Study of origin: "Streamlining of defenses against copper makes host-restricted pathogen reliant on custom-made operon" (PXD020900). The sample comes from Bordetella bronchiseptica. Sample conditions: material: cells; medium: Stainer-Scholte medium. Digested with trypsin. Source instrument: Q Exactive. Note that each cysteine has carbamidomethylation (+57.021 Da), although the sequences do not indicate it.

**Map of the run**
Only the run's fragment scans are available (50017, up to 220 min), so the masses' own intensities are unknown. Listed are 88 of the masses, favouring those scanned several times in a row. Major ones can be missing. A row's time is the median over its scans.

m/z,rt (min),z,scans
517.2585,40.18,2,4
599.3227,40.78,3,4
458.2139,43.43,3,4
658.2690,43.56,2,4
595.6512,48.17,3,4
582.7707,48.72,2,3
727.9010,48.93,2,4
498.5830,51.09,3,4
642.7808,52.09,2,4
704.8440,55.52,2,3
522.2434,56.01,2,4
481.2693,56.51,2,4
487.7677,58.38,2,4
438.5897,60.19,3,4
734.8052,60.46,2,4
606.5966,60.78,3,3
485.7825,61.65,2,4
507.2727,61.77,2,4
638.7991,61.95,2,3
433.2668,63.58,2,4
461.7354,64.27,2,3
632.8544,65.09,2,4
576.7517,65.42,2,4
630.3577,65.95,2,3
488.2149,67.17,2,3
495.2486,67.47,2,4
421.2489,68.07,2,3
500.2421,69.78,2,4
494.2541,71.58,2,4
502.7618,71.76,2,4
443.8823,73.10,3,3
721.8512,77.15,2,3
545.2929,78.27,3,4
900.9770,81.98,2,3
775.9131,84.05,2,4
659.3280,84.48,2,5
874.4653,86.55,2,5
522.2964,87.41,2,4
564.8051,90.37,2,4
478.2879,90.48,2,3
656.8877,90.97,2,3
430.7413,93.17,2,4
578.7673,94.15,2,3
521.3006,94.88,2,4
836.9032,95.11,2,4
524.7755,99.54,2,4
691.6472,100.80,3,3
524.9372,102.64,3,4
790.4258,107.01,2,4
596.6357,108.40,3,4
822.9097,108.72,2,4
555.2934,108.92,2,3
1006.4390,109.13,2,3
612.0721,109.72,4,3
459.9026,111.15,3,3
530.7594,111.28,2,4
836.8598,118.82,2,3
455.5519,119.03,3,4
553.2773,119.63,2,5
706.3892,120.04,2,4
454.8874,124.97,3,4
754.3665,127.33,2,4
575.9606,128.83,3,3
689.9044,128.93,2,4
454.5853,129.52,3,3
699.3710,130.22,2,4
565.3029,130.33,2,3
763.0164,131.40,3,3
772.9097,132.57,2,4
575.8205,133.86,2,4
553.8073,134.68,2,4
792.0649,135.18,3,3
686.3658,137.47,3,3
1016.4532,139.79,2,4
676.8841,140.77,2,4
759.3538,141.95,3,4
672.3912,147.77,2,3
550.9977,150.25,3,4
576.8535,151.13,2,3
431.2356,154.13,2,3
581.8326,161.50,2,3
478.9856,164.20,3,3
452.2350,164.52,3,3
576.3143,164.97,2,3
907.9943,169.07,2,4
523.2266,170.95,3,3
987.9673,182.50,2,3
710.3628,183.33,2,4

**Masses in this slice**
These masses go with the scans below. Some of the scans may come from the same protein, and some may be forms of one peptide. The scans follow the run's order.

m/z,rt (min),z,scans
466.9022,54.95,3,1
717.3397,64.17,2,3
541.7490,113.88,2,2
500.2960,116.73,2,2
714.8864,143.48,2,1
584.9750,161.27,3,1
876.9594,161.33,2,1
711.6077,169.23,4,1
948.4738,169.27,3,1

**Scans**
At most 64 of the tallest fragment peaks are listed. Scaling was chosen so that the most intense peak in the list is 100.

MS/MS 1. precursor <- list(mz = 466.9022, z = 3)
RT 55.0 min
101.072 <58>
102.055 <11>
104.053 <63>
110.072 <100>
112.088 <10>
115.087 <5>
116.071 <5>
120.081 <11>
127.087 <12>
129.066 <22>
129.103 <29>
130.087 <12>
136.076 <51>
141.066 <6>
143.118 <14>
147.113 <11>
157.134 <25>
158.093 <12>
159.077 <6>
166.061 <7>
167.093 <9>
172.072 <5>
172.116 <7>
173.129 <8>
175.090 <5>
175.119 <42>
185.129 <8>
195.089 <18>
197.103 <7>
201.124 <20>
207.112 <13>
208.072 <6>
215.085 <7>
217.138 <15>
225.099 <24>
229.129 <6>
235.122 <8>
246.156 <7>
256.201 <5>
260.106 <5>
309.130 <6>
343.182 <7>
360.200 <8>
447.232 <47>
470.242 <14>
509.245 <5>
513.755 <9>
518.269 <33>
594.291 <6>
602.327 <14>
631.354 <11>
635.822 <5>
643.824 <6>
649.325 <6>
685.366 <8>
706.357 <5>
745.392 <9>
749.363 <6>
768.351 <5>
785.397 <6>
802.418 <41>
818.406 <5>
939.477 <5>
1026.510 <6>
Match: GAMLSHGNLASNAR 99%
Protein: Malonyl-CoA synthase (L490_3206, A0ABR4R9R2)
Assignments: 101.072 [a2] | 104.053 [M immonium] | 110.072 [H immonium] | 112.088 [R-17 immonium] | 129.066 [b2] | 141.066 [int. AS-18] | 157.134 [int. LA-28] | 158.093 [y1-17] | 159.077 [int. AS] | 167.093 [int. HG-28] | 172.072 [int. GN] | 173.129 [int. LS-28] | 175.119 [y1] | 185.129 [int. LA] | 195.089 [int. HG] | 197.103 [int. SH-28] | 201.124 [int. LS] | 225.099 [int. SH] | 229.129 [y2-17] | 246.156 [y2] | 260.106 [b3] | 309.130 [int. HGN] | 360.200 [y3] | 447.232 [y4] | 470.242 [y9^2] | 513.755 [y10^2] | 518.269 [y5] | 631.354 [y6] | 635.822 [y12^2] | 745.392 [y7] | 768.351 [b8] | 785.397 [y8-17] | 802.418 [y8] | 939.477 [y9] | 1026.510 [y10]

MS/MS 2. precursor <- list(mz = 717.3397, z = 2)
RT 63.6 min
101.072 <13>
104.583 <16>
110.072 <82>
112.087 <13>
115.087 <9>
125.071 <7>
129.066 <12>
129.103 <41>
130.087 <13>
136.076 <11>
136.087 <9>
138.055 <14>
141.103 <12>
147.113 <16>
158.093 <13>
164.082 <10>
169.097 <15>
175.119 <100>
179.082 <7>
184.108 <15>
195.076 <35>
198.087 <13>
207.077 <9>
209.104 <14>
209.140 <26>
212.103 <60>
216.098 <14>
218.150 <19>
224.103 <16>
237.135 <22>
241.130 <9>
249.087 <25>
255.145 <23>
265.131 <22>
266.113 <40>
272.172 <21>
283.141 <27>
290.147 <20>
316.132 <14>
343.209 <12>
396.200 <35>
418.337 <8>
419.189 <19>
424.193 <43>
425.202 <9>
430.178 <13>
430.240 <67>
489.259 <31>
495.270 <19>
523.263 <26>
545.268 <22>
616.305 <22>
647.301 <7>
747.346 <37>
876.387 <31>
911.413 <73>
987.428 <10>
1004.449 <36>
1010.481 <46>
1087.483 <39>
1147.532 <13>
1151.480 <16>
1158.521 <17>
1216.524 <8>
Match: AGSAHVYTLDEDR 99%
Protein: Malonyl-CoA synthase (L490_3206, A0ABR4R9R2)
Assignments: 101.072 [a2] | 110.072 [H immonium] | 112.087 [R-17 immonium] | 129.066 [b2] | 136.076 [Y immonium] | 158.093 [y1-17] | 175.119 [y1] | 198.087 [b3-18] | 216.098 [b3] | 290.147 [y2] | 396.200 [a5] | 419.189 [y3] | 424.193 [b5] | 495.270 [a6] | 523.263 [b6] | 647.301 [y5] | 911.413 [y7] | 1010.481 [y8] | 1147.532 [y9]
Apparently also in the isolation window: NPAM(ox)QEMADSAPR (2+, m/z 717.31): 212.103 [b2] | 272.172 [y2] | 283.141 [b3] | 343.209 [y3] | 430.178 [b4] | 430.240 [y4] | 545.268 [y5] | 616.305 [y6] | 747.346 [y7] | 876.387 [y8] | 1004.449 [y9] | 1151.480 [y10]

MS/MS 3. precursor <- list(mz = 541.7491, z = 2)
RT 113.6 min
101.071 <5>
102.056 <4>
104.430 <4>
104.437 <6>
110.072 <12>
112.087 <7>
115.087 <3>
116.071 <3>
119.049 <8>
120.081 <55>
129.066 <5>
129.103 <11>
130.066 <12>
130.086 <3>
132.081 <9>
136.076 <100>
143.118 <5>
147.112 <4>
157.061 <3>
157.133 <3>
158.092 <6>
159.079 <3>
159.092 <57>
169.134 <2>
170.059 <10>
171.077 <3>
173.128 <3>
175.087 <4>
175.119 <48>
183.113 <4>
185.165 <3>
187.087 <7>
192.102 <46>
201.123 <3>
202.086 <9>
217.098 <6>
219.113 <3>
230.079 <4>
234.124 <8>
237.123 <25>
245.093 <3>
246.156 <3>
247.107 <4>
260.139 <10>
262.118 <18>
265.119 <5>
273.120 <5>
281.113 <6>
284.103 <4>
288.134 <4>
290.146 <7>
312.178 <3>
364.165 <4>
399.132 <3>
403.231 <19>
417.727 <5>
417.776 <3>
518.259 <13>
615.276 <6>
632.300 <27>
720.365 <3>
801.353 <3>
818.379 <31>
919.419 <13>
Match: YTWNDIDR 99%
Protein: Malonyl-CoA synthase (L490_3206, A0ABR4R9R2)
Assignments: 112.087 [R-17 immonium] | 136.076 [Y immonium] | 158.092 [y1-17] | 159.092 [W immonium] | 175.119 [y1] | 230.079 [int. ND] | 237.123 [a2] | 247.107 [b2-18] | 260.139 [int. TW-28] | 265.119 [b2] | 273.120 [y2-17] | 288.134 [int. TW] | 290.146 [y2] | 403.231 [y3] | 518.259 [y4] | 615.276 [y5-17] | 632.300 [y5] | 801.353 [y6-17] | 818.379 [y6] | 919.419 [y7]

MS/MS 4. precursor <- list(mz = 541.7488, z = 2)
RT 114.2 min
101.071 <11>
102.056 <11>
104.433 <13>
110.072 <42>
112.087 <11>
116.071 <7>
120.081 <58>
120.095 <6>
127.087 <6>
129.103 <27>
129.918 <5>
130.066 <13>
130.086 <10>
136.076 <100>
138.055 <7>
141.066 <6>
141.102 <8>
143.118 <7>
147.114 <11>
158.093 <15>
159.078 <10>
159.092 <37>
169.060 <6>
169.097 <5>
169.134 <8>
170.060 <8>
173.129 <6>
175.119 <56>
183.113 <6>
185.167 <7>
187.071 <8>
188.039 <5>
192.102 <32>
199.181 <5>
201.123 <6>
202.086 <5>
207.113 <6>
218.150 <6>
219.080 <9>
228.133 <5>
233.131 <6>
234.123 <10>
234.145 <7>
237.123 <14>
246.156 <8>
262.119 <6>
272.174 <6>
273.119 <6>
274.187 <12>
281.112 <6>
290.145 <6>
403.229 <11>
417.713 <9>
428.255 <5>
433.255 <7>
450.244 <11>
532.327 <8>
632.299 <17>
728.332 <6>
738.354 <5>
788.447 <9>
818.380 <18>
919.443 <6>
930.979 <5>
Same precursor as scan 3. Recurring here: scan 3's y1, y2, y3, y5 and y6.
Match: YTWNDIDR 99%
Protein: Malonyl-CoA synthase (L490_3206, A0ABR4R9R2)
Assignments: 112.087 [R-17 immonium] | 136.076 [Y immonium] | 158.093 [y1-17] | 159.092 [W immonium] | 175.119 [y1] | 237.123 [a2] | 273.119 [y2-17] | 290.145 [y2] | 403.229 [y3] | 632.299 [y5] | 818.380 [y6]

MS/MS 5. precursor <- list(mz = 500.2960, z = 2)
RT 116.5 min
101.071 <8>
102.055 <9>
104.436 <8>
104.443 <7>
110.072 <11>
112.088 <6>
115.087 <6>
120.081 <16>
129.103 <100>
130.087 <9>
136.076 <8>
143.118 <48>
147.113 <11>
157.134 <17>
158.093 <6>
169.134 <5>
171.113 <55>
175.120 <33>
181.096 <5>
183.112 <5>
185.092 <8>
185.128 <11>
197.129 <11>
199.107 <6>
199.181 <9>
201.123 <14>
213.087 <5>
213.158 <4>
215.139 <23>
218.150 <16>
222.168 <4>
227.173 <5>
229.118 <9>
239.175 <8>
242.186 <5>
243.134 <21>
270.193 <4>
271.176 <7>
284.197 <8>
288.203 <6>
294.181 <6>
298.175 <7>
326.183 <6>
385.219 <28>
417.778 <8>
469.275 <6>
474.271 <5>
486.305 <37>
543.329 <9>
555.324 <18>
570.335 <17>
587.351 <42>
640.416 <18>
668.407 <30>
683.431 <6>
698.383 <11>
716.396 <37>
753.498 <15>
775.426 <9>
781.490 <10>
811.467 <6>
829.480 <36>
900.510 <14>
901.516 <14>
Match: VALETPTLR 99%
Protein: Malonyl-CoA synthase (L490_3206, A0ABR4R9R2)
Assignments: 102.055 [E immonium] | 112.088 [R-17 immonium] | 143.118 [a2] | 158.093 [y1-17] | 171.113 [b2] | 175.120 [y1] | 270.193 [y2-18] | 271.176 [y2-17] | 284.197 [b3] | 288.203 [y2] | 294.181 [y5^2] | 469.275 [y4-17] | 486.305 [y4] | 587.351 [y5] | 698.383 [y6-18] | 716.396 [y6] | 811.467 [y7-18] | 829.480 [y7] | 900.510 [y8] | 901.516 [y8+i]

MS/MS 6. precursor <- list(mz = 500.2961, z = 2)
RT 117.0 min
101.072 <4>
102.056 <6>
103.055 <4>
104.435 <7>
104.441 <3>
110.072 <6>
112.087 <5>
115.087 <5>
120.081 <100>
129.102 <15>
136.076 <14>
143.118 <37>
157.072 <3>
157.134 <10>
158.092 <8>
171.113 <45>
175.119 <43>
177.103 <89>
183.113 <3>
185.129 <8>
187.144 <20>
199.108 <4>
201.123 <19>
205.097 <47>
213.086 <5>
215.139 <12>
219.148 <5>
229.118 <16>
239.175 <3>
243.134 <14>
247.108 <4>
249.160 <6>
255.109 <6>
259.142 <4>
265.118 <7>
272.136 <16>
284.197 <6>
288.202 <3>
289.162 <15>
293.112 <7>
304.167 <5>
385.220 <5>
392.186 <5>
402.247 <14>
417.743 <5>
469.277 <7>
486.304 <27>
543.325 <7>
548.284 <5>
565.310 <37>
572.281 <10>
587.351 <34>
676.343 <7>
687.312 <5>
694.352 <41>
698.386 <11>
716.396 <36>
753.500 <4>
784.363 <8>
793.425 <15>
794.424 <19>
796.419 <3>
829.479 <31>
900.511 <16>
The same precursor as scan 5. Shared peaks include scan 5's b3, y1, y2, y4, y5, y6, y7 and y8.
Match: VALETPTLR 99%
Protein: Malonyl-CoA synthase (L490_3206, A0ABR4R9R2)
Assignments: 102.056 [E immonium] | 112.087 [R-17 immonium] | 143.118 [a2] | 158.092 [y1-17] | 171.113 [b2] | 175.119 [y1] | 284.197 [b3] | 288.202 [y2] | 469.277 [y4-17] | 486.304 [y4] | 587.351 [y5] | 698.386 [y6-18] | 716.396 [y6] | 829.479 [y7] | 900.511 [y8]
Apparently also in the isolation window: GFVEYINR (2+, m/z 499.26): 205.097 [b2] | 289.162 [y2] | 304.167 [b3] | 402.247 [y3] | 565.310 [y4] | 694.352 [y5] | 793.425 [y6]

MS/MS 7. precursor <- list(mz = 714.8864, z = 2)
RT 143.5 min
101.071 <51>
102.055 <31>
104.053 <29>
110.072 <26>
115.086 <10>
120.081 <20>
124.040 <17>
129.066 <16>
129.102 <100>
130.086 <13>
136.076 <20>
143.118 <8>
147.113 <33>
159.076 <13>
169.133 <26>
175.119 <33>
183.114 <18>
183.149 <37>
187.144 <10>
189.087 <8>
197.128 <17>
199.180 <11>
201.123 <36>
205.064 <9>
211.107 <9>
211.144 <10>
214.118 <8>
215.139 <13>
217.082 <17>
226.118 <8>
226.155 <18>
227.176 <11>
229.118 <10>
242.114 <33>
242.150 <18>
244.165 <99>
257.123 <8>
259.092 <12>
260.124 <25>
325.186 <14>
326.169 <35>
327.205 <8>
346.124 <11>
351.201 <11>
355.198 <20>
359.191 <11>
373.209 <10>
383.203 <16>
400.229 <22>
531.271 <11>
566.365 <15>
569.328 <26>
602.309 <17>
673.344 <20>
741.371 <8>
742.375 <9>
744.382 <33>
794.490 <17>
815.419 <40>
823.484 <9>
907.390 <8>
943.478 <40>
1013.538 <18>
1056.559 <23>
Match: TGTLLQAAAAMPQR 99%
Protein: Malonyl-CoA synthase (L490_3206, A0ABR4R9R2)
Assignments: 101.071 [Q immonium] | 104.053 [M immonium] | 159.076 [b2] | 175.119 [y1] | 214.118 [int. AAA] | 242.114 [b3-18] | 260.124 [b3] | 355.198 [b4-18] | 373.209 [b4] | 383.203 [y3-17] | 400.229 [y3] | 531.271 [y4] | 602.309 [y5] | 673.344 [y6] | 744.382 [y7] | 815.419 [y8] | 943.478 [y9] | 1056.559 [y10]
Apparently also in the isolation window: GAIKPVQQMSEEVGDPIDPK (3+, m/z 713.36): 129.066 [b2] | 147.113 [y1] | 242.150 [b3] | 244.165 [y2] | 359.191 [y3] | 566.365 [b6] | 569.328 [y5]

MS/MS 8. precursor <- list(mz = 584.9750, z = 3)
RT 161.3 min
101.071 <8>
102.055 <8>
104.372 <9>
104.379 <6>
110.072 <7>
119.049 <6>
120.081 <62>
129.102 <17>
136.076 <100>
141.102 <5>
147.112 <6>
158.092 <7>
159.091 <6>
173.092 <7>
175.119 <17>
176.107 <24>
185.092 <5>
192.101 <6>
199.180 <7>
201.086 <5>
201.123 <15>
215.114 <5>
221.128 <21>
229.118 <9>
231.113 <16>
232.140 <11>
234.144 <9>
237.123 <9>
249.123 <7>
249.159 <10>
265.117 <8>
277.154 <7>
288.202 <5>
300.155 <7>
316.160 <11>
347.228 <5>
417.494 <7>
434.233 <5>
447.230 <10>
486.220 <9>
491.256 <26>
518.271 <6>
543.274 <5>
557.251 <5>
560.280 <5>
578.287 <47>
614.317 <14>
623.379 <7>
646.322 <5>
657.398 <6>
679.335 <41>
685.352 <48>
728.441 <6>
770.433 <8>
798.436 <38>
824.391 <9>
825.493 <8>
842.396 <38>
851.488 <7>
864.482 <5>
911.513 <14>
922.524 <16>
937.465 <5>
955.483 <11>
Match: KADDLAAILYTSGTTGR 99%
Protein: Malonyl-CoA synthase (L490_3206, A0ABR4R9R2)
Assignments: 136.076 [Y immonium] | 158.092 [y1-17] | 175.119 [y1] | 201.123 [int. DL-28] | 215.114 [y2-17] | 229.118 [int. DL] | 232.140 [y2] | 237.123 [y5-18^2] | 249.159 [int. LY-28] | 265.117 [int. YT] | 277.154 [int. LY] | 300.155 [int. DLA] | 316.160 [y3-17] | 434.233 [y4] | 491.256 [y5] | 543.274 [b5] | 560.280 [y6-18] | 578.287 [y6] | 614.317 [b6] | 679.335 [y7] | 685.352 [b7] | 770.433 [a8] | 798.436 [b8] | 824.391 [y8-18] | 842.396 [y8] | 911.513 [b9] | 937.465 [y9-18] | 955.483 [y9]

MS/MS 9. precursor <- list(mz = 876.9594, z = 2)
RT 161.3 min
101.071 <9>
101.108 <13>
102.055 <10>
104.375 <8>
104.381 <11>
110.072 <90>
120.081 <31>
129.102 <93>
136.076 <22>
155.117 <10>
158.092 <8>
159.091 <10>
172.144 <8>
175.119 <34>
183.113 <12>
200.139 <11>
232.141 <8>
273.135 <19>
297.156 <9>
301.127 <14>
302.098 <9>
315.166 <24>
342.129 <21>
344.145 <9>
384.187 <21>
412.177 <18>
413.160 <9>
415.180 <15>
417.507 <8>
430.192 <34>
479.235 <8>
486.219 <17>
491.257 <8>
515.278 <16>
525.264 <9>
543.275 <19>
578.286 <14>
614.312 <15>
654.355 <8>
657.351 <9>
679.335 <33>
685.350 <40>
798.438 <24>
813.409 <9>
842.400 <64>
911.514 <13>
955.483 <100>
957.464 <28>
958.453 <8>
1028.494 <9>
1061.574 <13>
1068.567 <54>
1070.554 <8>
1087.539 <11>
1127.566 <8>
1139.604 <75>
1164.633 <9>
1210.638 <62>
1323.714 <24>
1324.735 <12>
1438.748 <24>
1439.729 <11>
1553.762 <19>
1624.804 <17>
Same neutral mass as scan 8, at another charge and at about the same time. Recurring here: scan 8's b9, y1, y2, y5, y6, y7, y8 and y9.
Match: KADDLAAILYTSGTTGR 99%
Protein: Malonyl-CoA synthase (L490_3206, A0ABR4R9R2)
Assignments: 101.108 [a1] | 136.076 [Y immonium] | 158.092 [y1-17] | 172.144 [a2] | 175.119 [y1] | 183.113 [b2-17] | 200.139 [b2] | 232.141 [y2] | 297.156 [b3-18] | 302.098 [int. ADD] | 315.166 [b3] | 344.145 [int. DDL] | 412.177 [b4-18] | 415.180 [int. ADDL] | 430.192 [b4] | 491.257 [y5] | 515.278 [a5] | 525.264 [b5-18] | 543.275 [b5] | 578.286 [y6] | 614.312 [b6] | 657.351 [a7] | 679.335 [y7] | 685.350 [b7] | 798.438 [b8] | 842.400 [y8] | 911.514 [b9] | 955.483 [y9] | 1068.567 [y10] | 1139.604 [y11] | 1210.638 [y12] | 1323.714 [y13] | 1438.748 [y14] | 1553.762 [y15] | 1624.804 [y16]

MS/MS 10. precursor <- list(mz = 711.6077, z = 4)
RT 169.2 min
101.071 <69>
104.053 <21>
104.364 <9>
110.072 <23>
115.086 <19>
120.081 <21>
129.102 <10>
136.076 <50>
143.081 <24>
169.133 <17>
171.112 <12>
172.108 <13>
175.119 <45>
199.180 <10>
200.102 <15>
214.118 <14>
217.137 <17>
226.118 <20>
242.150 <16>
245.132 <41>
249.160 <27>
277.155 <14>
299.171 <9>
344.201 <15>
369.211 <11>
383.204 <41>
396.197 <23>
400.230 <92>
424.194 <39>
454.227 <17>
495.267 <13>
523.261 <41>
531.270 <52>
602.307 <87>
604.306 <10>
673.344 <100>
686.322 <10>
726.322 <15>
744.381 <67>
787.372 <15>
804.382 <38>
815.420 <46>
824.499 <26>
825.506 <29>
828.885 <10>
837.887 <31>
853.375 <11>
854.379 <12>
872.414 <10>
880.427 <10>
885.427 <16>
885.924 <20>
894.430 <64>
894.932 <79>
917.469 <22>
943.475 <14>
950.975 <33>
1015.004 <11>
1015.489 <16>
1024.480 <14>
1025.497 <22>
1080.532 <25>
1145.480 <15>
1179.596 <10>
Compared with scan 2, this peptide measures about 1409.74 Da heavier. Recurring here: that scan's b5, b6 and y1.
Match: AGSAHVYTLDEDRTGTLLQAAAAMPQR 99%
Protein: Malonyl-CoA synthase (L490_3206, A0ABR4R9R2)
Assignments: 101.071 [a2] | 104.053 [M immonium] | 110.072 [H immonium] | 115.086 [int. AA-28] | 136.076 [Y immonium] | 143.081 [int. AA] | 172.108 [int. QA-28] | 175.119 [y1] | 200.102 [int. QA] | 214.118 [int. AAA] | 226.118 [int. PQ] | 242.150 [int. LQ] | 383.204 [y3-17] | 396.197 [a5] | 400.230 [y3] | 424.194 [b5] | 495.267 [a6] | 523.261 [b6] | 531.270 [y4] | 602.307 [y5] | 673.344 [y6] | 686.322 [b7] | 744.381 [y7] | 787.372 [b8] | 815.420 [y8] | 828.885 [b16-18^2] | 837.887 [b16^2] | 885.427 [b17-18^2] | 885.924 [b17-17^2] | 894.430 [b17^2] | 894.932 [b17^2+i] | 943.475 [y9] | 950.975 [b18^2] | 1015.004 [b19^2] | 1015.489 [b10]
Apparently also in the isolation window: LMVYLGTDVDAAR (2+, m/z 712.37): 245.132 [b2] | 344.201 [b3] | 804.382 [y8] | 917.469 [y9] | 1080.532 [y10] | 1179.596 [y11]

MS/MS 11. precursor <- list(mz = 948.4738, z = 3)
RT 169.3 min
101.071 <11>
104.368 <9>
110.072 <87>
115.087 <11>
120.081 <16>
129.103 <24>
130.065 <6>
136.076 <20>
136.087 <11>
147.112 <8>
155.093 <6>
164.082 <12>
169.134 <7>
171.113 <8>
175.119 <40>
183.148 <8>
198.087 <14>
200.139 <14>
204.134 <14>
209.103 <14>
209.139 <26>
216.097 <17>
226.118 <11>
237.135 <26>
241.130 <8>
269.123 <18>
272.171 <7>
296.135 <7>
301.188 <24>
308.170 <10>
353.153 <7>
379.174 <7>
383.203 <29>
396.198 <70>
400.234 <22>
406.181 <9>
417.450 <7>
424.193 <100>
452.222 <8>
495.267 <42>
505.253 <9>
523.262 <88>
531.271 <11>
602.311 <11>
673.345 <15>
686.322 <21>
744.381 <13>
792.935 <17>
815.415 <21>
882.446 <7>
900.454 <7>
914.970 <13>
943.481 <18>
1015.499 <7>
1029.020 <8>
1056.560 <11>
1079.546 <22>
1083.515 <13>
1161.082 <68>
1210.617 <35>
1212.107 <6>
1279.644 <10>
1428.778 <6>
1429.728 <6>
Same neutral mass as scan 10, in a different charge state and at about the same time. Shared peaks include that scan's y1, y3, y4, y5, y6, y7, y8 and y9.
Match: AGSAHVYTLDEDRTGTLLQAAAAMPQR 99%
Protein: Malonyl-CoA synthase (L490_3206, A0ABR4R9R2)
Assignments: 101.071 [a2] | 110.072 [H immonium] | 136.076 [Y immonium] | 175.119 [y1] | 198.087 [b3-18] | 209.103 [int. AH] | 209.139 [int. HV-28] | 216.097 [b3] | 226.118 [int. PQ] | 237.135 [int. HV] | 269.123 [b4-18] | 296.135 [int. SAH] | 308.170 [int. AHV] | 383.203 [y3-17] | 396.198 [a5] | 400.234 [y3] | 406.181 [b5-18] | 424.193 [b5] | 495.267 [a6] | 505.253 [b6-18] | 523.262 [b6] | 531.271 [y4] | 602.311 [y5] | 673.345 [y6] | 686.322 [b7] | 744.381 [y7] | 792.935 [y15^2] | 815.415 [y8] | 882.446 [b9-18] | 900.454 [b9] | 914.970 [y17^2] | 943.481 [y9] | 1029.020 [y19^2] | 1056.560 [y10] | 1079.546 [y20^2] | 1161.082 [y21^2] | 1210.617 [y22^2] | 1428.778 [y14]

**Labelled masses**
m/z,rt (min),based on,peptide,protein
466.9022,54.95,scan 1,GAMLSHGNLASNAR,Malonyl-CoA synthase (A0ABR4R9R2)
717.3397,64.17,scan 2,AGSAHVYTLDEDR,Malonyl-CoA synthase (A0ABR4R9R2)
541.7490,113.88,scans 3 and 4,YTWNDIDR,Malonyl-CoA synthase (A0ABR4R9R2)
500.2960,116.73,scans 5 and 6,VALETPTLR,Malonyl-CoA synthase (A0ABR4R9R2)
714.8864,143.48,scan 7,TGTLLQAAAAMPQR,Malonyl-CoA synthase (A0ABR4R9R2)
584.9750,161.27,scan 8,KADDLAAILYTSGTTGR,Malonyl-CoA synthase (A0ABR4R9R2)
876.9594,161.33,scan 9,KADDLAAILYTSGTTGR,Malonyl-CoA synthase (A0ABR4R9R2)
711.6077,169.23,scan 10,AGSAHVYTLDEDRTGTLLQAAAAMPQR,Malonyl-CoA synthase (A0ABR4R9R2)
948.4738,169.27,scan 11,AGSAHVYTLDEDRTGTLLQAAAAMPQR,Malonyl-CoA synthase (A0ABR4R9R2)

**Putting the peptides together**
- Scans 1, 2, 3, 4, 5, 6, 7, 8, 9, 10 and 11: 7 peptides of Malonyl-CoA synthase (L490_3206, A0ABR4R9R2). These scans cover residues 21-37, 122-148, 155-171 and 174-187 of its 513 residues.